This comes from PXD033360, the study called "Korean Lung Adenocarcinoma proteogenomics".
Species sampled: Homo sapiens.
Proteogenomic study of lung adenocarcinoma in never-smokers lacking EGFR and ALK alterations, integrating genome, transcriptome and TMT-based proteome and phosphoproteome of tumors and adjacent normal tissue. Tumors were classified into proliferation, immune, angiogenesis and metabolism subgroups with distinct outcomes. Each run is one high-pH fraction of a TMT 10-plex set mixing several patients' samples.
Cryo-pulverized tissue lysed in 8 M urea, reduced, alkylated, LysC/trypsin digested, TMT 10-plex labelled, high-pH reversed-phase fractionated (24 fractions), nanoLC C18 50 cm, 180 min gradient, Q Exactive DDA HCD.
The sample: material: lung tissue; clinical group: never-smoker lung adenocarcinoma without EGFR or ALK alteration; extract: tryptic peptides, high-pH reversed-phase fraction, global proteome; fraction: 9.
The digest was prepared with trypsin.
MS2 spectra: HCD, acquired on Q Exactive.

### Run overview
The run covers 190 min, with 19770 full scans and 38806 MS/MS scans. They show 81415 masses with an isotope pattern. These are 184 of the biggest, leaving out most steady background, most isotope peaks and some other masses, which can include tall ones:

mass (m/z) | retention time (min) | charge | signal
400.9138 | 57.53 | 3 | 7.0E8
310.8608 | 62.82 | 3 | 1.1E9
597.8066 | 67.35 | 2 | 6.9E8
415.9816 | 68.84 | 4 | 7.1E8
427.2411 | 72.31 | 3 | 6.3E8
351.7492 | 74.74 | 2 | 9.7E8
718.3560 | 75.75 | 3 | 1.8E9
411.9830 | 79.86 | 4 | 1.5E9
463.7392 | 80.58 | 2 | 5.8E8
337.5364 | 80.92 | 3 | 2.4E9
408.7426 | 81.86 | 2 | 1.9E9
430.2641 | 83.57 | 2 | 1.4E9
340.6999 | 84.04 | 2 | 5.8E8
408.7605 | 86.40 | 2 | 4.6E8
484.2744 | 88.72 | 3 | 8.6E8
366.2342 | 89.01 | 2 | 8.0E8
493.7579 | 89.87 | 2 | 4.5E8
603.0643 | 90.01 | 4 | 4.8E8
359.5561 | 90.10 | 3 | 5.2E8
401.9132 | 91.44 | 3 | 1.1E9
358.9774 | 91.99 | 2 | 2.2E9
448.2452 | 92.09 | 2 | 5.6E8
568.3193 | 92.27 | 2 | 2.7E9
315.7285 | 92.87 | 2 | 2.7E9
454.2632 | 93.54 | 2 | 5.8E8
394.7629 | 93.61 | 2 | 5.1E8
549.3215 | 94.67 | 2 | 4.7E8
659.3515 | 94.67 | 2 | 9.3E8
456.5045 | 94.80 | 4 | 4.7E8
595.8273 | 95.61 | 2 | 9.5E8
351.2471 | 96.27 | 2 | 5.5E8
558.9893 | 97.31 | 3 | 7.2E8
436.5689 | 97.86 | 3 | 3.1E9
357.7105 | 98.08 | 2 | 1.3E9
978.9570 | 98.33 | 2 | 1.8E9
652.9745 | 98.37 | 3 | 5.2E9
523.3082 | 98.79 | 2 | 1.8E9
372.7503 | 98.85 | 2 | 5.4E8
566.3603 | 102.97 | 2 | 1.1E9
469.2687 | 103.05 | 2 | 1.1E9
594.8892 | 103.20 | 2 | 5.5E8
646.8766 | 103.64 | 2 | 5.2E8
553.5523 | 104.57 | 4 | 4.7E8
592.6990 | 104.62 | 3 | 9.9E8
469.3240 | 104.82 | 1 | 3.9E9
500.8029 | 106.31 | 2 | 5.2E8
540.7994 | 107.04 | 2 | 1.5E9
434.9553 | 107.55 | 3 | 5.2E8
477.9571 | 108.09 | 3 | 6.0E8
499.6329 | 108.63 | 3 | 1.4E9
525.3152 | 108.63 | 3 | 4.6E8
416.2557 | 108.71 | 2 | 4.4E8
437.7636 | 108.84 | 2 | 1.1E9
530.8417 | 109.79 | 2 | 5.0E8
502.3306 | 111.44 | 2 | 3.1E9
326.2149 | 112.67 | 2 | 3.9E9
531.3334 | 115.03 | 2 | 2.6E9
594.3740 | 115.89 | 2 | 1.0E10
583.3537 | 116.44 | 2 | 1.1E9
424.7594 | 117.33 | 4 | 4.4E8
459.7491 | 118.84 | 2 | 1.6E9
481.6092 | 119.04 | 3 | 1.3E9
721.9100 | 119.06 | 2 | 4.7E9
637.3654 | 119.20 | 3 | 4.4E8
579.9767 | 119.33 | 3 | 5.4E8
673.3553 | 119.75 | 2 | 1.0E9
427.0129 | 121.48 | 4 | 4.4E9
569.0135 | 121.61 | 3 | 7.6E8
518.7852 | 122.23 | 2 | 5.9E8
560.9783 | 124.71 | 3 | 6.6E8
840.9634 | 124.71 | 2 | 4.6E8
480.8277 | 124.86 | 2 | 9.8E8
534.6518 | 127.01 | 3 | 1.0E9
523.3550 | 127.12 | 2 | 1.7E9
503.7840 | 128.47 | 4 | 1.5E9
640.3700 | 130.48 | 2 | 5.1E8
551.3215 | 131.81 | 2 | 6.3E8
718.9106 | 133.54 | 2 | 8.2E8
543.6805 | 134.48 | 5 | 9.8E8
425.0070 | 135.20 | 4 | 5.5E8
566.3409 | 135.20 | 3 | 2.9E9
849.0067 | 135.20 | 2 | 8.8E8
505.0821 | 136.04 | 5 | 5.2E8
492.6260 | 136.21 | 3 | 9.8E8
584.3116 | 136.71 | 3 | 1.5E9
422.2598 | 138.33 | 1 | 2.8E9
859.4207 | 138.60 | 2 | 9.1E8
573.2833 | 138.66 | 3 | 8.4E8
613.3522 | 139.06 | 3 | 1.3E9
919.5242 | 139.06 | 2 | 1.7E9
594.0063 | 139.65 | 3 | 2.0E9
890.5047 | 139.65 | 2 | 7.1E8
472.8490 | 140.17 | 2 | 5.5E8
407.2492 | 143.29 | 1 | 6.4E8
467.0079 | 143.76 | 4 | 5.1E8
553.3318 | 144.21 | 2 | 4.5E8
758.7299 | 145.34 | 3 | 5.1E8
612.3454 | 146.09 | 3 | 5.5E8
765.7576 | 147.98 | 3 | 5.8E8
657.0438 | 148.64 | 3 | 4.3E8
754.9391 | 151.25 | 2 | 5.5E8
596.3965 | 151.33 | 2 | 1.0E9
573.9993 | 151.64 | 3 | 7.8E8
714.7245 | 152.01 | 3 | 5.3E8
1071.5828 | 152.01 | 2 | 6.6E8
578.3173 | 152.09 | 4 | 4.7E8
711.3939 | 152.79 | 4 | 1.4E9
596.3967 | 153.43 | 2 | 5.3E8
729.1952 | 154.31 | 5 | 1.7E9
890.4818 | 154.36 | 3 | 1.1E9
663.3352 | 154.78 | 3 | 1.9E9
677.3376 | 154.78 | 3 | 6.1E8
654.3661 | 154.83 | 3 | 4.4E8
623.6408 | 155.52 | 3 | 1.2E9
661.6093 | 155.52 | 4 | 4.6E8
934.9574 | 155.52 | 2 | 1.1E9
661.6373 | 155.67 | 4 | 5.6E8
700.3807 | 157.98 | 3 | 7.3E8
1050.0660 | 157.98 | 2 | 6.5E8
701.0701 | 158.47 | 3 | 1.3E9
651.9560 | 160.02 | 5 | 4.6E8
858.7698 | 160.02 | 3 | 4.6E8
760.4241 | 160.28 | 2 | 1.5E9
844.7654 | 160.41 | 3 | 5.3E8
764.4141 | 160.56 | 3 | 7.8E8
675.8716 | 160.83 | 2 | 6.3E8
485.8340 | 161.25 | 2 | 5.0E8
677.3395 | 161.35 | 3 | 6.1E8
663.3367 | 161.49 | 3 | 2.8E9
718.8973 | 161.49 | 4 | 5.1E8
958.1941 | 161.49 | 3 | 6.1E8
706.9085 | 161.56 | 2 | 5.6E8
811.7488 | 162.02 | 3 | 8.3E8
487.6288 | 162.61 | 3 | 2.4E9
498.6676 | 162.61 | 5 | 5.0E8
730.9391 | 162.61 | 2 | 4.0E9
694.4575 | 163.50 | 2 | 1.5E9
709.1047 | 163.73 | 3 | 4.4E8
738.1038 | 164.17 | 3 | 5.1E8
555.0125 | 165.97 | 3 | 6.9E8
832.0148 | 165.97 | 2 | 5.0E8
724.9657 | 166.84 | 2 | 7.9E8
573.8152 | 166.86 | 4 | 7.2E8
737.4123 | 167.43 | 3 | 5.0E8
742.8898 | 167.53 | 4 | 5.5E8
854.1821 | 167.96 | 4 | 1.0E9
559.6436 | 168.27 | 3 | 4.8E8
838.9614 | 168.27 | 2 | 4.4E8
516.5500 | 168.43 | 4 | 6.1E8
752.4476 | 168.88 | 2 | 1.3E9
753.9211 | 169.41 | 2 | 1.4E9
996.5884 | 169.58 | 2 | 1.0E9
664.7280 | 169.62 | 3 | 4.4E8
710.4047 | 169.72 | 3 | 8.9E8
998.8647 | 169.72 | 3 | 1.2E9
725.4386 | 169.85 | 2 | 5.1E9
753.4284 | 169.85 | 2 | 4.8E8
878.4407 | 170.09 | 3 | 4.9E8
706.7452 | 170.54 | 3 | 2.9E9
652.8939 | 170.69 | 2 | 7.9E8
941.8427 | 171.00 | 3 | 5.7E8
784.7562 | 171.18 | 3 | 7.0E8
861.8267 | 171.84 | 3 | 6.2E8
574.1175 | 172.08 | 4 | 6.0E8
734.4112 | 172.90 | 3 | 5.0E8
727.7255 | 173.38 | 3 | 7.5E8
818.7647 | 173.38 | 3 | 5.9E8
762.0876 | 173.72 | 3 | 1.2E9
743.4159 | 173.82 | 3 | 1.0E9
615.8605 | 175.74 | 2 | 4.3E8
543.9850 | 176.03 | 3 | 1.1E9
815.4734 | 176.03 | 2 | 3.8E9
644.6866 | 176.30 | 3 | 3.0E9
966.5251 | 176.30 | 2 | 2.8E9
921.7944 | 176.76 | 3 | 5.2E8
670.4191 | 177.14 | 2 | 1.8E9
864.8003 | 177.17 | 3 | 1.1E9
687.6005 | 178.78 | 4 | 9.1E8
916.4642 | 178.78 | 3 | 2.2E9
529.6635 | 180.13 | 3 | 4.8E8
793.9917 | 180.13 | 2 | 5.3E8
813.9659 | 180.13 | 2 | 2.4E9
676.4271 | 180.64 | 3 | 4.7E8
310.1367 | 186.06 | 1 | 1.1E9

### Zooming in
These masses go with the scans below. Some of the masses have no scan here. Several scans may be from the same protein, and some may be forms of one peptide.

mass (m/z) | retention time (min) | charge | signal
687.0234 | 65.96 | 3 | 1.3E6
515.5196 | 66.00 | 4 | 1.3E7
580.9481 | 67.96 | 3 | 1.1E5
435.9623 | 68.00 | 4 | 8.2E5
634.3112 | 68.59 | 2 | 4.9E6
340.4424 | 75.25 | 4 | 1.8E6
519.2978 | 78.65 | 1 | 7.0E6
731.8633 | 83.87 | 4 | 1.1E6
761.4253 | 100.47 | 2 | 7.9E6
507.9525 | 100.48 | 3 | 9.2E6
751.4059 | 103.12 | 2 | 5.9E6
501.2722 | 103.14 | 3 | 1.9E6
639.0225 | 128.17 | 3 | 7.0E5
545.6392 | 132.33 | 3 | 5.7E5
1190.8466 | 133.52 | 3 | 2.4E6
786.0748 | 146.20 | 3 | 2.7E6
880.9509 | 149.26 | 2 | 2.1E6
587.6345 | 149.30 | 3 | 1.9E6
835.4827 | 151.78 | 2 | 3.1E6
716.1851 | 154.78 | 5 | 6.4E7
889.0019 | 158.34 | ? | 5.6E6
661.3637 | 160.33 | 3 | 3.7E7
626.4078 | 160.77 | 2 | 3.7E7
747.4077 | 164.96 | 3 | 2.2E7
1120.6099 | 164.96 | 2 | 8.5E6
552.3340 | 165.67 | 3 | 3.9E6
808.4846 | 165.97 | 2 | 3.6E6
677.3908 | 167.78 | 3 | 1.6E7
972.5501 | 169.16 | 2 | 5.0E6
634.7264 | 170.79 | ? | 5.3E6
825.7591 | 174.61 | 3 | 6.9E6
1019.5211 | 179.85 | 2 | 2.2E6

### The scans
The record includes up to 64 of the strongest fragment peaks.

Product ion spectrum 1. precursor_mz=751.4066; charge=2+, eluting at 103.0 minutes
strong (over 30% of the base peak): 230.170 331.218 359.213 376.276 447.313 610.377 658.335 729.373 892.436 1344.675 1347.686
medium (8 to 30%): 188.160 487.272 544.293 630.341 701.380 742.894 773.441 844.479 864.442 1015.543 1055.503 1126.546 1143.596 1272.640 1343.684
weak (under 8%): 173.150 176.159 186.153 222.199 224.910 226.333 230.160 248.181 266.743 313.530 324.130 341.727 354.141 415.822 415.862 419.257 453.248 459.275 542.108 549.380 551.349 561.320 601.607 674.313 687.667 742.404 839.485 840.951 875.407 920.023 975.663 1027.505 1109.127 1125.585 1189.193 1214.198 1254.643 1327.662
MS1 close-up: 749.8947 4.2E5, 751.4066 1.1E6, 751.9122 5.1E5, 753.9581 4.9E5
Fragment annotation: 376.276 [y1 +K[TMT6plex]] | 447.313 [y2 +A] | 610.377 [y3 +Y] | 773.441 [y4 +Y] | 844.479 [y5 +A] | 1015.543 [y7 +GN] | 1143.596 [y8 +Q] | 359.213 [b1 +[TMT6plex]-E] | 487.272 [b2 +Q] | 544.293 [b3 +G] | 658.335 [b4 +N] | 729.373 [b5 +A] | 892.436 [b6 +Y] | 1055.503 [b7 +Y] | 1126.546 [b8 +A] | 875.407 [b6-NH3] | 331.218 [a1] | 459.275 [a2] | 630.341 [a4] | 701.380 [a5] | 864.442 [a6] | 1027.505 [a7] | 742.404 [prec-H2O²⁺] | 742.894 [prec-NH3²⁺] | 230.170 [whole tag]
Match: [TMT6plex]-EQGNAYYAK[TMT6plex] (prob. 99%)
Protein: DnaJ homolog subfamily C member 7 (DNAJC7, Q99615)

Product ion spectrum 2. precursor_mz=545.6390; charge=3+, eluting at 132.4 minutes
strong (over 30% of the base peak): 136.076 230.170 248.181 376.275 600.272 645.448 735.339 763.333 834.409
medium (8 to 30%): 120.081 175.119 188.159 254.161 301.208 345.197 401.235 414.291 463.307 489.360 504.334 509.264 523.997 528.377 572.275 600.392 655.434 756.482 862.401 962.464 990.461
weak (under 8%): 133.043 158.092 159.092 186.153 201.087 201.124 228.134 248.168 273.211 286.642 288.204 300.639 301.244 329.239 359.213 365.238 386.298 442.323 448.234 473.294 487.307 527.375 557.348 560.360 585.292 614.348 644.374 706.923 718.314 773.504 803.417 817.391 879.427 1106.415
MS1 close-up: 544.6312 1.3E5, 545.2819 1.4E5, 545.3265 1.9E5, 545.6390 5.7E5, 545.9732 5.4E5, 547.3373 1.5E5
Fragment annotation: 376.275 [y1 +K[TMT6plex]] | 489.360 [y2 +L] | 645.448 [y4 +VG] | 773.504 [y5 +Q] | 254.161 [b2 +RP] | 600.272 [b4 +WC[Carbamidomethyl]] | 300.639 [b4²⁺] | 763.333 [b5 +Y] | 862.401 [b6 +V] | 990.461 [b7 +Q] | 756.482 [y5-NH3] | 572.275 [a4] | 735.339 [a5] | 834.409 [a6] | 962.464 [a7] | 228.134 [internal VQ] | 133.043 [imm. C(cam)] | 136.076 [imm. Y] | 159.092 [imm. W] | 230.170 [whole tag]
Match: RPWC[Carbamidomethyl]YVQVGLK[TMT6plex] (prob. 99%)
Protein: Urokinase-type plasminogen activator (PLAU, P00749)

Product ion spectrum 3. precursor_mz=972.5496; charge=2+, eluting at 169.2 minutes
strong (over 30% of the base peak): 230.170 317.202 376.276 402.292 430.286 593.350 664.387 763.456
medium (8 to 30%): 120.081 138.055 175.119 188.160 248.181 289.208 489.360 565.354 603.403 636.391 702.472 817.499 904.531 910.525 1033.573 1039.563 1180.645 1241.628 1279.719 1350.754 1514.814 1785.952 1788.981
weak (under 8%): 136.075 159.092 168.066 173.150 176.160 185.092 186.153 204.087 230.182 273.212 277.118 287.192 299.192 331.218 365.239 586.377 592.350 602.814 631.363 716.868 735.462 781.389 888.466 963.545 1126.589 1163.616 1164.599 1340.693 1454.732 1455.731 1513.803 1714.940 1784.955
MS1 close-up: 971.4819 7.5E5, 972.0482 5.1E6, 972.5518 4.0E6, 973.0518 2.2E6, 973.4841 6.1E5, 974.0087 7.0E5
Fragment annotation: 376.276 [y1 +K[TMT6plex]] | 489.360 [y2 +L] | 603.403 [y3 +N] | 702.472 [y4 +V] | 817.499 [y5 +D] | 904.531 [y6 +S] | 1033.573 [y7 +E] | 1180.645 [y8 +F] | 1279.719 [y9 +V] | 1350.754 [y10 +A] | 1513.803 [y11 +Y] | 317.202 [b1 +[TMT6plex]-S] | 430.286 [b2 +I] | 593.350 [b3 +Y] | 664.387 [b4 +A] | 763.456 [b5 +V] | 910.525 [b6 +F] | 1039.563 [b7 +E] | 1126.589 [b8 +S] | 1241.628 [b9 +D] | 1340.693 [b10 +V] | 1454.732 [b11 +N] | 586.377 [y3-NH3] | 1163.616 [y8-NH3] | 289.208 [a1] | 402.292 [a2] | 565.354 [a3] | 636.391 [a4] | 735.462 [a5] | 963.545 [prec-NH3²⁺] | 277.118 [internal FE] | 120.081 [imm. F] | 136.075 [imm. Y] | 230.170 [whole tag] | 1455.731 [b11 M+1] | 1514.814 [y11 M+1]
Match: [TMT6plex]-SIYAVFESDVNLK[TMT6plex] picked at isotope +1 (prob. 99%)
Protein: Platelet glycoprotein 4 (CD36, P16671)

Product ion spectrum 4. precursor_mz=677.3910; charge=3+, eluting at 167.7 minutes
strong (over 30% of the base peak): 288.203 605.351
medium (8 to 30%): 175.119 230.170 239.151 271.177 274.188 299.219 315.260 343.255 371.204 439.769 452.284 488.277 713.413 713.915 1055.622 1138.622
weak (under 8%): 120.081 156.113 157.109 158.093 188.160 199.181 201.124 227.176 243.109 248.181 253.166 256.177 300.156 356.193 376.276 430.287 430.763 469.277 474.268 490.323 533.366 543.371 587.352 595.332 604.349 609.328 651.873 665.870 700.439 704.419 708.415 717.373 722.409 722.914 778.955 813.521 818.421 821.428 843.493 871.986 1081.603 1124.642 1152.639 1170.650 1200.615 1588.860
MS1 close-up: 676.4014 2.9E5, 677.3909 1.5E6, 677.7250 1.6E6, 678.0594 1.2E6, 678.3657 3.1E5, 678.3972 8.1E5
Fragment annotation: 175.119 [y1 +R] | 288.203 [y2 +L] | 474.268 [y4 +AD] | 587.352 [y5 +I] | 700.439 [y6 +L] | 813.521 [y7 +I] | 1055.622 [y10 +GGQ] | 1170.650 [y11 +N[Deamidated]] | 713.413 [y13²⁺ +VR] | 343.255 [b1 +[TMT6plex]-I] | 490.323 [b2 +F] | 605.351 [b3 +D] | 704.419 [b4 +V] | 430.763 [b5²⁺ +R] | 488.277 [b6²⁺ +N[Deamidated]] | 609.328 [b9²⁺ +GGQ] | 665.870 [b10²⁺ +I] | 722.409 [b11²⁺ +L] | 778.955 [b12²⁺ +I] | 871.986 [b14²⁺ +AD] | 157.109 [y1-H2O] | 158.093 [y1-NH3] | 271.177 [y2-NH3] | 1152.639 [y11-H2O] | 843.493 [b5-NH3] | 1200.615 [b9-NH3] | 315.260 [a1] | 199.181 [internal IL-CO] | 227.176 [internal IL] | 243.109 [internal GGQ] | 256.177 [internal VR] | 300.156 [internal IAD] | 356.193 [internal GGQI] | 371.204 [internal DVR] | 120.081 [imm. F] | 230.170 [whole tag] | 713.915 [y13²⁺ M+1] | 722.914 [b11²⁺ M+1]
Match: [TMT6plex]-IFDVRN[Deamidated]GGQILIADLR (prob. 99%)
Protein: Protein SEC13 homolog (SEC13, P55735)

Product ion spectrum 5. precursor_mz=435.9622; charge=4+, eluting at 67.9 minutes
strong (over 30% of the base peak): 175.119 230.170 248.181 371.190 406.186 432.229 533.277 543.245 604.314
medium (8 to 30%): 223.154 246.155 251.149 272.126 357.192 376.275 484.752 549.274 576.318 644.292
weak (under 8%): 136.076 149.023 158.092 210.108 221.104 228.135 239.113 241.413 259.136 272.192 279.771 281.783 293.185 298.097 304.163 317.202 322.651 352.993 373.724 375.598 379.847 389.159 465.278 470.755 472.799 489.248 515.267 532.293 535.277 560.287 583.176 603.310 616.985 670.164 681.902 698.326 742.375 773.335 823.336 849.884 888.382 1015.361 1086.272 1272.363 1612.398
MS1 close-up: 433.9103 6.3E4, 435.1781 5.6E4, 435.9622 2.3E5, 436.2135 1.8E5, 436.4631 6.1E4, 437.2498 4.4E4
Fragment annotation: 175.119 [y1 +R] | 246.155 [y2 +A] | 406.186 [y3 +C[Carbamidomethyl]] | 543.245 [y4 +H] | 272.126 [y4²⁺] | 644.292 [y5 +T] | 322.651 [y5²⁺] | 773.335 [y6 +E] | 379.847 [y9³⁺ +HLN] | 317.202 [b1 +[TMT6plex]-S] | 432.229 [b2 +D] | 533.277 [b3 +T] | 604.314 [b4 +A] | 371.190 [b5²⁺ +H] | 484.752 [b7²⁺ +LN] | 549.274 [b8²⁺ +E] | 158.092 [y1-NH3] | 389.159 [y3-NH3] | 515.267 [b3-H2O] | 576.318 [a4] | 221.104 [internal TH-H2O] | 223.154 [internal HL-CO] | 228.135 [internal LN] | 239.113 [internal TH] | 251.149 [internal HL] | 298.097 [internal HC[Carbamidomethyl]] | 230.170 [whole tag]
Match: [TMT6plex]-SDTAHLNETHC[Carbamidomethyl]AR (prob. 99%)
Protein: Melanophilin (MLPH, Q9BV36)

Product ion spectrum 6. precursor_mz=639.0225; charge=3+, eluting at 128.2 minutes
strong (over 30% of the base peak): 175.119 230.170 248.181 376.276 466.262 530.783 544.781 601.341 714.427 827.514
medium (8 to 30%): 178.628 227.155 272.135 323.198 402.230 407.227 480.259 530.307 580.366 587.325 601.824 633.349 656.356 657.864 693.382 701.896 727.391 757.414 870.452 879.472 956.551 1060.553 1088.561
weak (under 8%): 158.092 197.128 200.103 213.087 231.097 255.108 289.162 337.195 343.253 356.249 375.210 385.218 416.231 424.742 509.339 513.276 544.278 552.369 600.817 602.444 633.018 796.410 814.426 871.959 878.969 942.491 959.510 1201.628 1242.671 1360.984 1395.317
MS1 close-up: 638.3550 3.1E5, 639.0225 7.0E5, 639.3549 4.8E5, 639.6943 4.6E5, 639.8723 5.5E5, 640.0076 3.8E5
Fragment annotation: 175.119 [y1 +R] | 289.162 [y2 +N] | 530.307 [y4 +QL] | 601.341 [y5 +A] | 714.427 [y6 +L] | 827.514 [y7 +L] | 956.551 [y8 +E] | 1242.671 [y11 +ASQ] | 337.195 [b4²⁺] | 416.231 [b6²⁺ +AS] | 959.510 [b7 +Q] | 480.259 [b7²⁺] | 1088.561 [b8 +E] | 544.781 [b8²⁺] | 1201.628 [b9 +L] | 657.864 [b10²⁺ +L] | 693.382 [b11²⁺ +A] | 757.414 [b12²⁺ +Q] | 158.092 [y1-NH3] | 272.135 [y2-NH3] | 385.218 [y3-NH3] | 513.276 [y4-NH3] | 656.356 [b4-NH3] | 727.391 [b5-NH3] | 814.426 [b6-NH3] | 407.227 [b6-H2O²⁺] | 942.491 [b7-NH3] | 1060.553 [a8] | 633.018 [prec-H2O³⁺] | 633.349 [prec-NH3³⁺] | 200.103 [internal AQ] | 230.170 [whole tag]
Match: [TMT6plex]-SRAEASQELLAQLNR (prob. 99%)
Protein: Ubiquitin-like modifier-activating enzyme 7 (UBA7, P41226)

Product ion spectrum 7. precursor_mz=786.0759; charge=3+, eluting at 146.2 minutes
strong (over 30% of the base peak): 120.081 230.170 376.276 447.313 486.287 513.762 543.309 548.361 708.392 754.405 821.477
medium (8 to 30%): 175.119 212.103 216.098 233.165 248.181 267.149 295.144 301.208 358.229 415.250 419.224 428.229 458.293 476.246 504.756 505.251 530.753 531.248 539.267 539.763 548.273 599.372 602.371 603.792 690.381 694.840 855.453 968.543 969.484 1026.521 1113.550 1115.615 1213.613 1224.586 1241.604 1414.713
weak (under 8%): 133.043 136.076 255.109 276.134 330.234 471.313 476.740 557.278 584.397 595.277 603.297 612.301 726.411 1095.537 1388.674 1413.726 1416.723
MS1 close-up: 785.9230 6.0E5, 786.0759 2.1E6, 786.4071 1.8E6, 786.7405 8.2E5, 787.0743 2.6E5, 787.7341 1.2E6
Fragment annotation: 376.276 [y1 +K[TMT6plex]] | 447.313 [y2 +A] | 548.361 [y3 +T] | 708.392 [y4 +C[Carbamidomethyl]] | 821.477 [y5 +I] | 968.543 [y6 +F] | 1115.615 [y7 +F] | 301.208 [b1 +[TMT6plex]-A] | 415.250 [b2 +N] | 486.287 [b3 +A] | 543.309 [b4 +G] | 754.405 [b6 +PN] | 855.453 [b7 +T] | 1026.521 [b9 +NG] | 1113.550 [b10 +S] | 1241.604 [b11 +Q] | 1388.674 [b12 +F] | 690.381 [y4-H2O] | 1095.537 [b10-H2O] | 1224.586 [b11-NH3] | 458.293 [a3] | 726.411 [a6] | 1213.613 [a11] | 212.103 [internal PN] | 216.098 [internal NT] | 267.149 [internal FF-CO] | 276.134 [internal QF] | 295.144 [internal FF] | 120.081 [imm. F] | 133.043 [imm. C(cam)] | 230.170 [whole tag]
Match: [TMT6plex]-ANAGPNTNGSQFFIC[Carbamidomethyl]TAK[TMT6plex] (prob. 99%)
Protein: Peptidyl-prolyl cis-trans isomerase A (PPIA, P62937) (or a close relative)

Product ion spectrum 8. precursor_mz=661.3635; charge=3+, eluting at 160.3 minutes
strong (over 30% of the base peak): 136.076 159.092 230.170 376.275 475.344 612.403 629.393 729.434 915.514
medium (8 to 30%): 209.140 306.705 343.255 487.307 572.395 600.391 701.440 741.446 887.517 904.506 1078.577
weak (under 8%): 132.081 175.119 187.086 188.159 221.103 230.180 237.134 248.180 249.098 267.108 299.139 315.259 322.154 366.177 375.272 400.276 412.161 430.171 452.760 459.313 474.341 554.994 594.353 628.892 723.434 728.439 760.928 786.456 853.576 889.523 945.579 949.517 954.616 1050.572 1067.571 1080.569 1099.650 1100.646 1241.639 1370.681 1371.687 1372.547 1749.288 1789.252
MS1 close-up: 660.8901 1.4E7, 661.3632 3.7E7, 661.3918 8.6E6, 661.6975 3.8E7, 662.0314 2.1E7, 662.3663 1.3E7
Fragment annotation: 376.275 [y1 +K[TMT6plex]] | 475.344 [y2 +V] | 612.403 [y3 +H] | 306.705 [y3²⁺] | 741.446 [y4 +E] | 904.506 [y5 +Y] | 452.760 [y5²⁺] | 1067.571 [y6 +Y] | 343.255 [b1 +[TMT6plex]-I] | 400.276 [b2 +G] | 487.307 [b3 +S] | 600.391 [b4 +L] | 729.434 [b5 +E] | 915.514 [b6 +W] | 1078.577 [b7 +Y] | 1241.639 [b8 +Y] | 1370.681 [b9 +E] | 723.434 [y4-H2O] | 315.259 [a1] | 459.313 [a3] | 572.395 [a4] | 701.440 [a5] | 887.517 [a6] | 209.140 [internal HV-CO] | 237.134 [internal HV] | 249.098 [internal EH-H2O] | 267.108 [internal EH] | 366.177 [internal EHV] | 412.161 [internal YEH-H2O] | 430.171 [internal YEH] | 136.076 [imm. Y] | 159.092 [imm. W] | 230.170 [whole tag] | 1371.687 [b9 M+1]
Match: [TMT6plex]-IGSLEWYYEHVK[TMT6plex] (prob. 99%)
Protein: Melanophilin (MLPH, Q9BV36)

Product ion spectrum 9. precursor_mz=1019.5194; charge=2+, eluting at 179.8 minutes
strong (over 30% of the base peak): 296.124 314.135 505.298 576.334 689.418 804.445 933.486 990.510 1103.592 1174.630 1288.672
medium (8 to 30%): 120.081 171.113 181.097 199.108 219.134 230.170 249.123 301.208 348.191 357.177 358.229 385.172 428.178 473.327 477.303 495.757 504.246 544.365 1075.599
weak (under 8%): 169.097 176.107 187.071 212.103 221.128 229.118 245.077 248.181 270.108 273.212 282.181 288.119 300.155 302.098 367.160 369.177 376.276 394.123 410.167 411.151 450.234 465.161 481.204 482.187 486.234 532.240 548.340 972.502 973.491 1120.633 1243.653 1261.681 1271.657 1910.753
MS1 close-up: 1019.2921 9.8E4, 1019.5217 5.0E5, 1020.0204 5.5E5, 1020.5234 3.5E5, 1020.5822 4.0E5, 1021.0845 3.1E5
Fragment annotation: 219.134 [y2 +TV] | 301.208 [b1 +[TMT6plex]-A] | 358.229 [b2 +G] | 505.298 [b3 +F] | 576.334 [b4 +A] | 689.418 [b5 +L] | 804.445 [b6 +D] | 933.486 [b7 +E] | 990.510 [b8 +G] | 1103.592 [b9 +I] | 1174.630 [b10 +A] | 1288.672 [b11 +N] | 348.191 [y3-H2O] | 972.502 [b8-H2O] | 1271.657 [b11-NH3] | 273.212 [a1] | 477.303 [a3] | 548.340 [a4] | 1075.599 [a9] | 171.113 [internal GI] | 181.097 [internal PT-H2O] | 187.071 [internal EG] | 199.108 [internal PT] | 212.103 [internal NP] | 221.128 [internal FT-CO] | 229.118 [internal LD] | 245.077 [internal DE] | 249.123 [internal FT] | 270.108 [internal TDA-H2O] | 288.119 [internal TDA] | 296.124 [internal PTD-H2O] | 300.155 [internal ALD] | 302.098 [internal DEG] | 314.135 [internal PTD] | 385.172 [internal PTDA] | 428.178 [internal NPTD] | 532.240 [internal PTDAF] | 120.081 [imm. F] | 230.170 [whole tag]
Match: [TMT6plex]-AGFALDEGIANPTDAFTV (prob. 99%)
Protein: Aminoacylase-1 (ACY1, Q03154)

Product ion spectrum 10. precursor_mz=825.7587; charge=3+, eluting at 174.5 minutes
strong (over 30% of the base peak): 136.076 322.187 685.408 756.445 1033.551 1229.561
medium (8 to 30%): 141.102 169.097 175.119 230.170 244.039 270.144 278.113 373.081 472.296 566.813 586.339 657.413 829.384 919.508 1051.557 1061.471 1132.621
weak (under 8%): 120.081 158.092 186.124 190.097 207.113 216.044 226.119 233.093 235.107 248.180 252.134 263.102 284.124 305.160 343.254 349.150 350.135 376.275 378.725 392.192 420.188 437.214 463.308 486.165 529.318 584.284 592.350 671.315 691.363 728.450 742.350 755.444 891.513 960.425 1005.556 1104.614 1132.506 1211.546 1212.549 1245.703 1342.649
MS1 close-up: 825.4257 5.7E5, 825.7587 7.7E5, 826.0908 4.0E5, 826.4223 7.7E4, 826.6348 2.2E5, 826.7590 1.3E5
Fragment annotation: 175.119 [y1 +R] | 322.187 [y2 +F] | 437.214 [y3 +D] | 584.284 [y4 +F] | 671.315 [y5 +S] | 742.350 [y6 +A] | 829.384 [y7 +S] | 960.425 [y8 +M] | 1061.471 [y9 +T] | 1132.506 [y10 +A] | 1229.561 [y11 +P] | 1342.649 [y12 +I] | 343.254 [b1 +[TMT6plex]-L] | 472.296 [b2 +E] | 529.318 [b3 +G] | 586.339 [b4 +G] | 685.408 [b5 +V] | 756.445 [b6 +A] | 919.508 [b7 +Y] | 1033.551 [b8 +N] | 1132.621 [b9 +V] | 1245.703 [b10 +I] | 158.092 [y1-NH3] | 305.160 [y2-NH3] | 420.188 [y3-NH3] | 1211.546 [y11-H2O] | 657.413 [a5] | 728.450 [a6] | 891.513 [a7] | 1005.556 [a8] | 141.102 [internal PA-CO] | 169.097 [internal PA] | 207.113 [internal AY-CO] | 233.093 [internal TM] | 235.107 [internal AY] | 252.134 [internal PAT-H2O] | 263.102 [internal FD] | 270.144 [internal PAT] | 278.113 [internal YN] | 349.150 [internal AYN] | 350.135 [internal SFD] | 120.081 [imm. F] | 136.076 [imm. Y] | 230.170 [whole tag] | 1212.549 [y11-H2O M+1]
Match: [TMT6plex]-LEGGVAYNVIPATMSASFDFR picked at isotope +1 (prob. 99%)
Protein: Aminoacylase-1 (ACY1, Q03154)

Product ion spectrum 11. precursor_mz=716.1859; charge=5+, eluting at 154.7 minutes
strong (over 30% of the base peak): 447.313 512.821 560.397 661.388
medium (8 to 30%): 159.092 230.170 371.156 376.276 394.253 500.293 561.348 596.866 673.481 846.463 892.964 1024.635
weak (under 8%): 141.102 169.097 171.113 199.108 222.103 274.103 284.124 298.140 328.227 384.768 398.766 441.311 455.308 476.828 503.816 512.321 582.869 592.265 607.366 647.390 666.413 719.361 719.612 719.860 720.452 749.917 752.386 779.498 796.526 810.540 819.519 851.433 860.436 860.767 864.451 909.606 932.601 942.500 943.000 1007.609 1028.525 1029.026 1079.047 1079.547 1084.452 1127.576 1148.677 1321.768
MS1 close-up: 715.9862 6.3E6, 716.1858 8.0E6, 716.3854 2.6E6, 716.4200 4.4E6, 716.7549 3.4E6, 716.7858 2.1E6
Fragment annotation: 376.276 [y1 +K[TMT6plex]] | 447.313 [y2 +A] | 560.397 [y3 +L] | 673.481 [y4 +L] | 810.540 [y5 +H] | 749.917 [y9²⁺] | 864.451 [y12²⁺ +GGD] | 892.964 [y13²⁺ +G] | 942.500 [y14²⁺ +V] | 1028.525 [y16²⁺ +GD] | 1079.047 [y17²⁺ +T] | 1127.576 [y18²⁺ +P] | 796.526 [b5] | 398.766 [b5²⁺] | 909.606 [b6 +L] | 455.308 [b6²⁺] | 1024.635 [b7 +D] | 512.821 [b7²⁺] | 561.348 [b8²⁺ +P] | 596.866 [b9²⁺ +A] | 1321.768 [b10 +E] | 661.388 [b10²⁺] | 846.463 [b14²⁺] | 860.436 [b22³⁺] | 666.413 [b4-NH3] | 779.498 [b5-NH3] | 1007.609 [b7-NH3] | 503.816 [b7-H2O²⁺] | 141.102 [internal PA-CO] | 169.097 [internal PA] | 171.113 [internal PT-CO] | 199.108 [internal PT] | 274.103 [internal TGD] | 284.124 [internal DPA] | 298.140 [internal PAE] | 371.156 [internal PTGD] | 159.092 [imm. W] | 230.170 [whole tag] | 860.767 [b22³⁺ M+1] | 943.000 [y14²⁺ M+1] | 1029.026 [y16²⁺ M+1] | 1079.547 [y17²⁺ M+1]
Match: [TMT6plex]-TRPVILDPAEPTGDVGGGDRWC[Carbamidomethyl]WHLLAK[TMT6plex] picked at isotope +2 (prob. 99%)
Protein: 2'-5'-oligoadenylate synthase 2 (OAS2, P29728)

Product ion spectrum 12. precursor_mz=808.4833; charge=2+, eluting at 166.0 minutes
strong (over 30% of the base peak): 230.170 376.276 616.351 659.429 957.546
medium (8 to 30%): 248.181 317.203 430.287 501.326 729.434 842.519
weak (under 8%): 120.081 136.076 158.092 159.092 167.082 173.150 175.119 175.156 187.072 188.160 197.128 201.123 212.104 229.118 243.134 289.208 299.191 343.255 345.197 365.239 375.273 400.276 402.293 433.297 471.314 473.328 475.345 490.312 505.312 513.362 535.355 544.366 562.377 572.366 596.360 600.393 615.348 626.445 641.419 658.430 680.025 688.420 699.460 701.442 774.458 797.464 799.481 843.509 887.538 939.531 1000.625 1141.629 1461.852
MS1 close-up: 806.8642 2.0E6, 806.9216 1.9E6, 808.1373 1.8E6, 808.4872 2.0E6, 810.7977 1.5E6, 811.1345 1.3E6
Fragment annotation: 376.276 [y1 +K[TMT6plex]] | 475.345 [y2 +V] | 562.377 [y3 +S] | 659.429 [y4 +P] | 774.458 [y5 +D] | 887.538 [y6 +L] | 1000.625 [y7 +I] | 317.203 [b1 +[TMT6plex]-S] | 430.287 [b2 +L] | 501.326 [b3 +A] | 616.351 [b4 +D] | 729.434 [b5 +I] | 842.519 [b6 +L] | 957.546 [b7 +D] | 1141.629 [b9 +PS] | 544.366 [y3-H2O] | 641.419 [y4-H2O] | 939.531 [b7-H2O] | 289.208 [a1] | 402.293 [a2] | 473.328 [a3] | 701.442 [a5] | 799.481 [prec-H2O²⁺] | 187.072 [internal AD] | 201.123 [internal DI-CO] | 229.118 [internal DI] | 230.170 [whole tag]
Match: [TMT6plex]-SLADILDPSVK[TMT6plex] (prob. 99%)
Protein: Protein Shroom2 (SHROOM2, Q13796)

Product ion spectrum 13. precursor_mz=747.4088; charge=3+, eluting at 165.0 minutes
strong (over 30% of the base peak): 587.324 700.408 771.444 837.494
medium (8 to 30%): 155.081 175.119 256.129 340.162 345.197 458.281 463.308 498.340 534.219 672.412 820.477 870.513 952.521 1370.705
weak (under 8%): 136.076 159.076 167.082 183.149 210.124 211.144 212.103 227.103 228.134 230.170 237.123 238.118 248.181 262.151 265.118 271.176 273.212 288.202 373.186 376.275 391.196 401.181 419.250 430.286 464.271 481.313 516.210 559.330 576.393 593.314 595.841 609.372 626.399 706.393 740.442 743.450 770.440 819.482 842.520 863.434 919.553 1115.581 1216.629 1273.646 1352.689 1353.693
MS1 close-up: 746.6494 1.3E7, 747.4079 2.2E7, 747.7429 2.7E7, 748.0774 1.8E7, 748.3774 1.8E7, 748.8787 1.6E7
Fragment annotation: 175.119 [y1 +R] | 288.202 [y2 +I] | 498.340 [y4 +PI] | 626.399 [y5 +Q] | 740.442 [y6 +N] | 837.494 [y7 +P] | 419.250 [y7²⁺] | 952.521 [y8 +D] | 1115.581 [y9 +Y] | 1216.629 [y10 +T] | 1273.646 [y11 +G] | 1370.705 [y12 +P] | 345.197 [b1 +[TMT6plex]-D] | 458.281 [b2 +L] | 587.324 [b3 +E] | 700.408 [b4 +L] | 771.444 [b5 +A] | 870.513 [b6 +V] | 271.176 [y2-NH3] | 481.313 [y4-NH3] | 609.372 [y5-NH3] | 1352.689 [y12-H2O] | 430.286 [a2] | 559.330 [a3] | 672.412 [a4] | 743.450 [a5] | 842.520 [a6] | 155.081 [internal PG] | 159.076 [internal GT] | 183.149 [internal PI-CO] | 211.144 [internal PI] | 212.103 [internal PN] | 237.123 [internal TY-CO] | 238.118 [internal PGT-H2O] | 256.129 [internal PGT] | 265.118 [internal TY] | 340.162 [internal PNQ] | 534.219 [internal PGTYD] | 136.076 [imm. Y] | 230.170 [whole tag] | 1353.693 [y12-H2O M+1]
Match: [TMT6plex]-DLELAVPGTYDPNQPIIR (prob. 99%)
Protein: Serine/threonine-protein kinase mTOR (MTOR, P42345)

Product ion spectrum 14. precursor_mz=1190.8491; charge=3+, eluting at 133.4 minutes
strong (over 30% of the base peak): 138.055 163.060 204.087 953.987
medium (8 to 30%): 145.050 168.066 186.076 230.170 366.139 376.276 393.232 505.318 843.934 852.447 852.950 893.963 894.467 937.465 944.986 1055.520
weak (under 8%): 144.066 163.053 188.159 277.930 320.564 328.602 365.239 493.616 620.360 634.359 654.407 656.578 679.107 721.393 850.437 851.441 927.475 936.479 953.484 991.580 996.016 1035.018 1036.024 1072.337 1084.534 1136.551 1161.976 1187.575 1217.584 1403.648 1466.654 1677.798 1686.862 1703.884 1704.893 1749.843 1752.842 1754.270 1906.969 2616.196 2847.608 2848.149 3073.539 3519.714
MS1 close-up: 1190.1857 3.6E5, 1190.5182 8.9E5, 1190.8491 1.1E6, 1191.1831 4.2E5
Fragment annotation: 376.276 [y1 +K[TMT6plex]] | 505.318 [y2 +E] | 634.359 [y3 +E] | 721.393 [y4 +S] | 850.437 [y5 +E] | 937.465 [y6 +S] | 1084.534 [y7 +F] | 393.232 [b1 +[TMT6plex]-Y] | 620.360 [b3 +LN] | 365.239 [a1] | 138.055 [ox HexNAc fragment] | 144.066 [ox HexNAc fragment] | 168.066 [ox HexNAc-2H2O] | 186.076 [ox HexNAc-H2O] | 204.087 [ox HexNAc] | 366.139 [ox HexHexNAc] | 852.447 [Y0²⁺] | 953.987 [Y1²⁺] | 1055.520 [Y2²⁺] | 1136.551 [Y3²⁺] | 1217.584 [Y4²⁺] | 1703.884 [Y0] | 1906.969 [Y1] | 230.170 [whole tag] | 851.441 [y5 M+1] | 852.950 [Y0²⁺ M+1] | 1704.893 [Y0 M+1]
Match: [TMT6plex]-YLN[Glycan:HexNAc2Hex9]FSESEEK[TMT6plex] picked at isotope +2 (prob. 90%)
Protein: Integrin alpha-X (ITGAX, P20702)

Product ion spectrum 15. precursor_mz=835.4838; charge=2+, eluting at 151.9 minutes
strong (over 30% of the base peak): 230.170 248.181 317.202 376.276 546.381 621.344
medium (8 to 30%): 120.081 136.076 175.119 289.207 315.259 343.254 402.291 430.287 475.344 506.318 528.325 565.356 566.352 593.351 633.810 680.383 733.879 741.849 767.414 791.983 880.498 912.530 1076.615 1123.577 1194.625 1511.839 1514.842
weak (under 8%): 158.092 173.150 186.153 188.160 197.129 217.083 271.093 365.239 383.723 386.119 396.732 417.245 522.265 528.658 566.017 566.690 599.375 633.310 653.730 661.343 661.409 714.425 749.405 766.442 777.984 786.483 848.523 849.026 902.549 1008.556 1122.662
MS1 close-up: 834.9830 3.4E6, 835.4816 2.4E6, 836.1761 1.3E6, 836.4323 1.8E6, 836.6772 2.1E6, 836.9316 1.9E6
Fragment annotation: 376.276 [y1 +K[TMT6plex]] | 475.344 [y2 +V] | 546.381 [y3 +A] | 661.409 [y4 +D] | 902.549 [y6 +LQ] | 1076.615 [y8 +SS] | 317.202 [b1 +[TMT6plex]-S] | 430.287 [b2 +L] | 593.351 [b3 +Y] | 680.383 [b4 +S] | 767.414 [b5 +S] | 880.498 [b6 +L] | 1008.556 [b7 +Q] | 1123.577 [b8 +D] | 1194.625 [b9 +A] | 749.405 [b5-H2O] | 289.207 [a1] | 402.291 [a2] | 565.356 [a3] | 136.076 [imm. Y] | 230.170 [whole tag]
Match: [TMT6plex]-SLYSSLQDAVK[TMT6plex] picked at isotope +1 (prob. 99%)
Protein: Annexin A9 (ANXA9, O76027)

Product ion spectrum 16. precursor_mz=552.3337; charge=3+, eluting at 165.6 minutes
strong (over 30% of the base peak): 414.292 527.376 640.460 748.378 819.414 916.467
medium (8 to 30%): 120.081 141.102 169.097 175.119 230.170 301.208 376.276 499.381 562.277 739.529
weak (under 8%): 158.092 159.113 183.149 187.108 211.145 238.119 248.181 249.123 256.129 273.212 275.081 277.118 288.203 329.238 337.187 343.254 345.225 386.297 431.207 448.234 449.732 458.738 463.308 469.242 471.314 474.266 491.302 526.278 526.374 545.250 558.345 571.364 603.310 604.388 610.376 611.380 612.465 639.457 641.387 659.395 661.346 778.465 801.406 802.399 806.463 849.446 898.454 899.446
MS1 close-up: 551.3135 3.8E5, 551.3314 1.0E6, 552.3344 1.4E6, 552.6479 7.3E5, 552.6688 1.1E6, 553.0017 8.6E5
Fragment annotation: 175.119 [y1 +R] | 288.203 [y2 +L] | 448.234 [y3 +C[Carbamidomethyl]] | 562.277 [y4 +N] | 661.346 [y5 +V] | 748.378 [y6 +S] | 819.414 [y7 +A] | 916.467 [y8 +P] | 458.738 [y8²⁺] | 301.208 [b1 +[TMT6plex]-A] | 414.292 [b2 +L] | 527.376 [b3 +L] | 640.460 [b4 +L] | 739.529 [b5 +V] | 158.092 [y1-NH3] | 431.207 [y3-NH3] | 545.250 [y4-NH3] | 801.406 [y7-H2O] | 898.454 [y8-H2O] | 899.446 [y8-NH3] | 449.732 [y8-H2O²⁺] | 273.212 [a1] | 386.297 [a2] | 499.381 [a3] | 612.465 [a4] | 141.102 [internal PA-CO] | 159.113 [internal SV-CO] | 169.097 [internal PA] | 187.108 [internal SV] | 238.119 [internal PAS-H2O] | 256.129 [internal PAS] | 275.081 [internal NC[Carbamidomethyl]] | 469.242 [internal PASVN] | 230.170 [whole tag]
Match: [TMT6plex]-ALLLVPASVNC[Carbamidomethyl]LR (prob. 99%)
Protein: Nucleoporin NUP188 (NUP188, Q5SRE5)

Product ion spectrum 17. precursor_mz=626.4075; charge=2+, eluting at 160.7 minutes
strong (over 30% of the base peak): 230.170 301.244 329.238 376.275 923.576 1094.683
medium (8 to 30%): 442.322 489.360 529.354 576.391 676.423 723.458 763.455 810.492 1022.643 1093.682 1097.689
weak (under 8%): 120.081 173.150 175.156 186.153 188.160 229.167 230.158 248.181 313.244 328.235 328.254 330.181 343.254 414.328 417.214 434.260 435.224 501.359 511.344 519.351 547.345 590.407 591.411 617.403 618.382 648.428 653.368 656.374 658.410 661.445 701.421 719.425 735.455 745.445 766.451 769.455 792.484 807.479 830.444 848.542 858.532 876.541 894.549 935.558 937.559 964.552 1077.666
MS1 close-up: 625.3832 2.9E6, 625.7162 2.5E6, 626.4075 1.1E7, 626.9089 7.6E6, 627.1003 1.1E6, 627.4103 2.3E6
Fragment annotation: 376.275 [y1 +K[TMT6plex]] | 489.360 [y2 +L] | 576.391 [y3 +S] | 723.458 [y4 +F] | 810.492 [y5 +S] | 923.576 [y6 +L] | 329.238 [b1 +[TMT6plex]-V] | 442.322 [b2 +L] | 529.354 [b3 +S] | 676.423 [b4 +F] | 763.455 [b5 +S] | 876.541 [b6 +L] | 792.484 [y5-H2O] | 511.344 [b3-H2O] | 658.410 [b4-H2O] | 745.445 [b5-H2O] | 858.532 [b6-H2O] | 301.244 [a1] | 414.328 [a2] | 501.359 [a3] | 648.428 [a4] | 735.455 [a5] | 848.542 [a6] | 617.403 [prec-H2O²⁺] | 435.224 [internal LSFS] | 120.081 [imm. F] | 230.170 [whole tag]
Match: [TMT6plex]-VLSFSLK[TMT6plex] (prob. 99%)
Protein: 2'-5'-oligoadenylate synthase 2 (OAS2, P29728)

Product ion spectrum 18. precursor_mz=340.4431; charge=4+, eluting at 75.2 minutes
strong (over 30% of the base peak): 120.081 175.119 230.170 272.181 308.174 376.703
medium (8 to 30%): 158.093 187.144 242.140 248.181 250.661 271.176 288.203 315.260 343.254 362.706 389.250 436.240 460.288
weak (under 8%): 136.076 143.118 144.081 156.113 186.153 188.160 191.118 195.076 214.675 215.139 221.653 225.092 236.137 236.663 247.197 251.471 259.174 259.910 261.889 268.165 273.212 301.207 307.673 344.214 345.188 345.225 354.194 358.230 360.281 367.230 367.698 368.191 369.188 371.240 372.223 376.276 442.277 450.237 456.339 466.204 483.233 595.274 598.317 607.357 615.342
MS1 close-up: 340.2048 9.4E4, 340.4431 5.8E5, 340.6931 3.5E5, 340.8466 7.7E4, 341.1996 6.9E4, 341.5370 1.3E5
Fragment annotation: 175.119 [y1 +R] | 288.203 [y2 +I] | 389.250 [y3 +T] | 460.288 [y4 +A] | 607.357 [y5 +F] | 344.214 [b1 +[TMT6plex]-N] | 250.661 [b2²⁺ +R] | 615.342 [b3 +D] | 308.174 [b3²⁺] | 376.703 [b4²⁺ +H] | 251.471 [b4³⁺] | 450.237 [b5²⁺ +F] | 158.093 [y1-NH3] | 271.176 [y2-NH3] | 371.240 [y3-H2O] | 372.223 [y3-NH3] | 442.277 [y4-H2O] | 598.317 [b3-NH3] | 367.698 [b4-H2O²⁺] | 368.191 [b4-NH3²⁺] | 187.144 [internal TI-CO] | 215.139 [internal TI] | 120.081 [imm. F] | 230.170 [whole tag]
Match: [TMT6plex]-NRDHFATIR (prob. 99%)
Protein: Isoform 2 of Serine/threonine-protein kinase TAO2 (TAOK2, Q9UL54-2) (or a close relative)

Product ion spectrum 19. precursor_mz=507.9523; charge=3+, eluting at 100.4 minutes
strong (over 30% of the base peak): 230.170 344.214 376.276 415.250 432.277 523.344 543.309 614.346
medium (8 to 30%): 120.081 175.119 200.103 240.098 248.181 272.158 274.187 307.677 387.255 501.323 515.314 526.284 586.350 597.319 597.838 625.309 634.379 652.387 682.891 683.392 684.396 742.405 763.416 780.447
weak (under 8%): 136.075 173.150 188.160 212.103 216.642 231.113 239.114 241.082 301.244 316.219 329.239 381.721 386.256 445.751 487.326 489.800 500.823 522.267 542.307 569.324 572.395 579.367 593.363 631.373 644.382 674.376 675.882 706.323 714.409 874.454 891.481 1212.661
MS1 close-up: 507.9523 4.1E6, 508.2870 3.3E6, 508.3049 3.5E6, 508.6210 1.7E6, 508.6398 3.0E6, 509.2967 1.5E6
Fragment annotation: 376.276 [y1 +K[TMT6plex]] | 523.344 [y2 +F] | 652.387 [y3 +E] | 780.447 [y4 +Q] | 344.214 [b1 +[TMT6plex]-N] | 415.250 [b2 +A] | 543.309 [b3 +Q] | 614.346 [b4 +A] | 742.405 [b5 +Q] | 634.379 [y3-H2O] | 763.416 [y4-NH3] | 381.721 [y4-H2O²⁺] | 891.481 [y5-NH3] | 445.751 [y5-H2O²⁺] | 526.284 [b3-NH3] | 597.319 [b4-NH3] | 316.219 [a1] | 387.255 [a2] | 515.314 [a3] | 586.350 [a4] | 714.409 [a5] | 200.103 [internal AQ] | 120.081 [imm. F] | 230.170 [whole tag]
Match: [TMT6plex]-NAQAQQEFK[TMT6plex] (prob. 99%)
Protein: DnaJ homolog subfamily C member 7 (DNAJC7, Q99615)

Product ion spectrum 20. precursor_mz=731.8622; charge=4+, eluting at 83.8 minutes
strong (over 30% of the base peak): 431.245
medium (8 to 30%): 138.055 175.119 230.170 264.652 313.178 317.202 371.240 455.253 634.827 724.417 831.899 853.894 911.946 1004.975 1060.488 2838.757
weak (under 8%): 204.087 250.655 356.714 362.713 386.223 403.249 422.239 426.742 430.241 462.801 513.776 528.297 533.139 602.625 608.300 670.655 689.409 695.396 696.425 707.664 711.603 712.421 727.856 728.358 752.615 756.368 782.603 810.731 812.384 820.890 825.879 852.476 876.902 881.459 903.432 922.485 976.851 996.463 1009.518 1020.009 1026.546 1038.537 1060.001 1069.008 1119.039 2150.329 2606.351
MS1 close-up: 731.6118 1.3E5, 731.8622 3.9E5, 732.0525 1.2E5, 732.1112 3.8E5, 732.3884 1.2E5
Fragment annotation: 175.119 [y1 +R] | 371.240 [y3 +PV] | 712.421 [y6 +QGR] | 356.714 [y6²⁺] | 1026.546 [y10] | 513.776 [y10²⁺] | 634.827 [y12²⁺ +NQ] | 727.856 [y14²⁺ +AD] | 756.368 [y15²⁺ +G] | 820.890 [y16²⁺ +E] | 317.202 [b1 +[TMT6plex]-S] | 431.245 [b2 +N] | 528.297 [b3 +P] | 724.417 [b5 +PV] | 852.476 [b6 +Q] | 1038.537 [b8 +GE] | 695.396 [y6-NH3] | 881.459 [y8-NH3] | 1009.518 [y10-NH3] | 403.249 [a2] | 696.425 [a5] | 422.239 [internal PPVQ] | 608.300 [internal PPVQGE] | 230.170 [whole tag] | 728.358 [y14²⁺ M+1]
Match: [TMT6plex]-SNPPVQGEVM[Oxidation]EGADNQGAGEQGRPVR (prob. 90%)
Protein: Y-box-binding protein 1 (YBX1, P67809)

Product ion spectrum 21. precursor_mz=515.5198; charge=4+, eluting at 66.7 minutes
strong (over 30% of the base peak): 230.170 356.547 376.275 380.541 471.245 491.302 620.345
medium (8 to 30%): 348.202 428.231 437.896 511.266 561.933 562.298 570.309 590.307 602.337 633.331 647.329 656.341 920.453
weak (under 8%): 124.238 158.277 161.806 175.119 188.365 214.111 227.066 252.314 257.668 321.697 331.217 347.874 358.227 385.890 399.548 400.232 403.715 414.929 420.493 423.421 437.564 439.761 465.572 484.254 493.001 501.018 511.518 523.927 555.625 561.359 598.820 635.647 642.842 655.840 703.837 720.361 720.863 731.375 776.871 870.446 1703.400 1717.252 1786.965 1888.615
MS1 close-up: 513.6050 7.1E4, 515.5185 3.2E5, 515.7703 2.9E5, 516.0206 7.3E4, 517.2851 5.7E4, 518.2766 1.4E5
Fragment annotation: 376.275 [y1 +K[TMT6plex]] | 491.302 [y2 +D] | 620.345 [y3 +E] | 920.453 [y6 +GNE] | 358.227 [b1 +[TMT6plex]-Q] | 257.668 [b2²⁺ +R] | 321.697 [b3²⁺ +Q] | 570.309 [b7²⁺] | 380.541 [b7³⁺] | 598.820 [b8²⁺ +G] | 399.548 [b8³⁺] | 655.840 [b9²⁺ +N] | 437.564 [b9³⁺] | 720.361 [b10²⁺ +E] | 561.933 [b12³⁺ +ED] | 602.337 [y3-H2O] | 731.375 [y4-H2O] | 439.761 [b5-NH3²⁺] | 590.307 [b8-NH3²⁺] | 647.329 [b9-NH3²⁺] | 511.266 [prec-NH3⁴⁺] | 230.170 [whole tag] | 511.518 [prec-NH3⁴⁺ M+1] | 656.341 [b9²⁺ M+1] | 720.863 [b10²⁺ M+1]
Match: [TMT6plex]-QRQPREDGNEEDK[TMT6plex] (prob. 99%)
Protein: Y-box-binding protein 1 (YBX1, P67809)

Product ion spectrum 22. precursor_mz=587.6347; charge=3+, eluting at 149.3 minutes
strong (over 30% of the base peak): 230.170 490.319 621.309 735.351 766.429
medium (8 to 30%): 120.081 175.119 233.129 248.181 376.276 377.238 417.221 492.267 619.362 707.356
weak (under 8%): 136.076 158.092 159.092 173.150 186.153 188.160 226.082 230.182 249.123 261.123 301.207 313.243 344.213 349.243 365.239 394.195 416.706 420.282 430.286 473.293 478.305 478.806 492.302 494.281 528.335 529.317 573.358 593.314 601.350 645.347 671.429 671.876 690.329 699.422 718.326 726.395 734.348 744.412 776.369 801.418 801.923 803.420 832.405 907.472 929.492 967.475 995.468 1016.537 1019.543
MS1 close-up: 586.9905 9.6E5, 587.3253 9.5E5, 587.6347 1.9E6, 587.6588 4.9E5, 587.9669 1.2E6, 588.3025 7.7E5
Fragment annotation: 376.276 [y1 +K[TMT6plex]] | 490.319 [y2 +N] | 619.362 [y3 +E] | 766.429 [y4 +F] | 929.492 [y5 +Y] | 377.238 [b1 +[TMT6plex]-F] | 492.267 [b2 +D] | 621.309 [b3 +E] | 735.351 [b4 +N] | 832.405 [b5 +P] | 995.468 [b6 +Y] | 473.293 [y2-NH3] | 601.350 [y3-H2O] | 718.326 [b4-NH3] | 349.243 [a1] | 593.314 [a3] | 707.356 [a4] | 967.475 [a6] | 233.129 [internal PY-CO] | 261.123 [internal PY] | 120.081 [imm. F] | 136.076 [imm. Y] | 230.170 [whole tag]
Match: [TMT6plex]-FDENPYFENK[TMT6plex] (prob. 99%)
Protein: Protein SET (SET, Q01105) (or a close relative)

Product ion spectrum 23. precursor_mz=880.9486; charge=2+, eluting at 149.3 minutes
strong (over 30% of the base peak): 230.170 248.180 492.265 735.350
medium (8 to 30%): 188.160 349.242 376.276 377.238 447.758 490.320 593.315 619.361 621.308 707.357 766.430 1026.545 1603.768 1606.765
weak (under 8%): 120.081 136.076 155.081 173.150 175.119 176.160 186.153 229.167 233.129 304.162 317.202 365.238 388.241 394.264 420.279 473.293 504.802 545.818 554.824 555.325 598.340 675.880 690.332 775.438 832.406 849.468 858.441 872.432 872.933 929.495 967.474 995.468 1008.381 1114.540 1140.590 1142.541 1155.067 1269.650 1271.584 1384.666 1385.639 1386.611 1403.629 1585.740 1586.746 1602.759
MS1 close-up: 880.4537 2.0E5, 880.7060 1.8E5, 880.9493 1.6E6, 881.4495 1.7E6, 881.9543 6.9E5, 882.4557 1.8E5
Same neutral mass as scan 22, at another charge and at about the same time. The peaks in common include scan 22's b4, b5, b6, y1, y2, y3, y4 and y5.
Fragment annotation: 376.276 [y1 +K[TMT6plex]] | 490.320 [y2 +N] | 619.361 [y3 +E] | 766.430 [y4 +F] | 929.495 [y5 +Y] | 1026.545 [y6 +P] | 1140.590 [y7 +N] | 1384.666 [y9 +DE] | 377.238 [b1 +[TMT6plex]-F] | 492.265 [b2 +D] | 621.308 [b3 +E] | 735.350 [b4 +N] | 832.406 [b5 +P] | 995.468 [b6 +Y] | 1142.541 [b7 +F] | 1271.584 [b8 +E] | 1385.639 [b9 +N] | 473.293 [y2-NH3] | 349.242 [a1] | 593.315 [a3] | 707.357 [a4] | 967.474 [a6] | 1114.540 [a7] | 872.432 [prec-NH3²⁺] | 120.081 [imm. F] | 136.076 [imm. Y] | 230.170 [whole tag]
Match: [TMT6plex]-FDENPYFENK[TMT6plex] (prob. 99%)
Protein: Protein SET (SET, Q01105) (or a close relative)

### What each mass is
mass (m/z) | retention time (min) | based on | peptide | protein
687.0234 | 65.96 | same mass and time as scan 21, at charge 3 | [TMT6plex]-QRQPREDGNEEDK[TMT6plex] | YBX1
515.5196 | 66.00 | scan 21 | [TMT6plex]-QRQPREDGNEEDK[TMT6plex] | YBX1
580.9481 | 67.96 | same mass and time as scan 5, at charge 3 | [TMT6plex]-SDTAHLNETHC[Carbamidomethyl]AR | MLPH
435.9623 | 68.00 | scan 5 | [TMT6plex]-SDTAHLNETHC[Carbamidomethyl]AR | MLPH
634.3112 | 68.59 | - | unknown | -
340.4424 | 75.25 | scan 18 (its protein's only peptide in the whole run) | [TMT6plex]-NRDHFATIR | TAOK2 (or a close relative) (rests on one peptide)
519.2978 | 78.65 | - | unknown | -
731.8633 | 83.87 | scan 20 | [TMT6plex]-SNPPVQGEVM[Oxidation]EGADNQGAGEQGRPVR | YBX1
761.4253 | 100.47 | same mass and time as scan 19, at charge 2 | [TMT6plex]-NAQAQQEFK[TMT6plex] | DNAJC7
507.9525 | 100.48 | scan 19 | [TMT6plex]-NAQAQQEFK[TMT6plex] | DNAJC7
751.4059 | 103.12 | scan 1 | [TMT6plex]-EQGNAYYAK[TMT6plex] | DNAJC7
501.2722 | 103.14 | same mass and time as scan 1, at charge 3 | [TMT6plex]-EQGNAYYAK[TMT6plex] | DNAJC7
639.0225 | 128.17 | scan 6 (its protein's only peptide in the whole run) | [TMT6plex]-SRAEASQELLAQLNR | UBA7 (rests on one peptide)
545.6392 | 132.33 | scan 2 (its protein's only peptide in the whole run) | RPWC[Carbamidomethyl]YVQVGLK[TMT6plex] | PLAU (rests on one peptide)
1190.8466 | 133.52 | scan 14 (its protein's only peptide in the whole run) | [TMT6plex]-YLN[Glycan:HexNAc2Hex9]FSESEEK[TMT6plex] picked at isotope +2 | ITGAX (rests on one peptide)
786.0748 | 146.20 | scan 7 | [TMT6plex]-ANAGPNTNGSQFFIC[Carbamidomethyl]TAK[TMT6plex] | PPIA (or a close relative)
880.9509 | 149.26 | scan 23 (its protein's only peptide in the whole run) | [TMT6plex]-FDENPYFENK[TMT6plex] | SET (or a close relative) (rests on one peptide)
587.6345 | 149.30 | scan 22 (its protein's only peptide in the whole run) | [TMT6plex]-FDENPYFENK[TMT6plex] | SET (or a close relative) (rests on one peptide)
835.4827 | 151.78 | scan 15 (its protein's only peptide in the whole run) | [TMT6plex]-SLYSSLQDAVK[TMT6plex] picked at isotope +1 | ANXA9 (rests on one peptide)
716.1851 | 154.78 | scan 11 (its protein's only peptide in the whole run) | [TMT6plex]-TRPVILDPAEPTGDVGGGDRWC[Carbamidomethyl]WHLLAK[TMT6plex] picked at isotope +2 | OAS2 (rests on one peptide)
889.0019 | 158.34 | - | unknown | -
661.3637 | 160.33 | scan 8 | [TMT6plex]-IGSLEWYYEHVK[TMT6plex] | MLPH
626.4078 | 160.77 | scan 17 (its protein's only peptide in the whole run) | [TMT6plex]-VLSFSLK[TMT6plex] | OAS2 (rests on one peptide)
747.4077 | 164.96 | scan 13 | [TMT6plex]-DLELAVPGTYDPNQPIIR | MTOR
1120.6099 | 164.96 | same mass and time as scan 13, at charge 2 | [TMT6plex]-DLELAVPGTYDPNQPIIR | MTOR
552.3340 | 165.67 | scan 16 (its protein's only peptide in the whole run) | [TMT6plex]-ALLLVPASVNC[Carbamidomethyl]LR | NUP188 (rests on one peptide)
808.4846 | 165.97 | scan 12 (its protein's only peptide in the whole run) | [TMT6plex]-SLADILDPSVK[TMT6plex] | SHROOM2 (rests on one peptide)
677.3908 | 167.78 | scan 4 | [TMT6plex]-IFDVRN[Deamidated]GGQILIADLR | SEC13
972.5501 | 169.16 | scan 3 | [TMT6plex]-SIYAVFESDVNLK[TMT6plex] picked at isotope +1 | CD36
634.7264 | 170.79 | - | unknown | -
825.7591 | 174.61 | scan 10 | [TMT6plex]-LEGGVAYNVIPATMSASFDFR picked at isotope +1 | ACY1
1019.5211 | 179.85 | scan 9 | [TMT6plex]-AGFALDEGIANPTDAFTV | ACY1

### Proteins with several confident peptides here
- Scans 1 and 19: 2 peptides of DnaJ homolog subfamily C member 7 (DNAJC7, Q99615). These scans cover residues 33-41 and 129-137 of its 494 residues.
- Scans 5 and 8: 2 peptides of Melanophilin (MLPH, Q9BV36). These scans cover residues 54-66 and 115-126 of its 600 residues.
- Scans 9 and 10: 2 peptides of Aminoacylase-1 (ACY1, Q03154). These scans cover residues 169-186 and 256-276 of its 408 residues.
- Scans 11 and 17: 2 peptides of 2'-5'-oligoadenylate synthase 2 (OAS2, P29728). These scans cover residues 464-470 and 631-658 of its 719 residues.
- Scans 20 and 21: 2 peptides of Y-box-binding protein 1 (YBX1, P67809). These scans cover residues 209-234 and 252-264 of its 324 residues.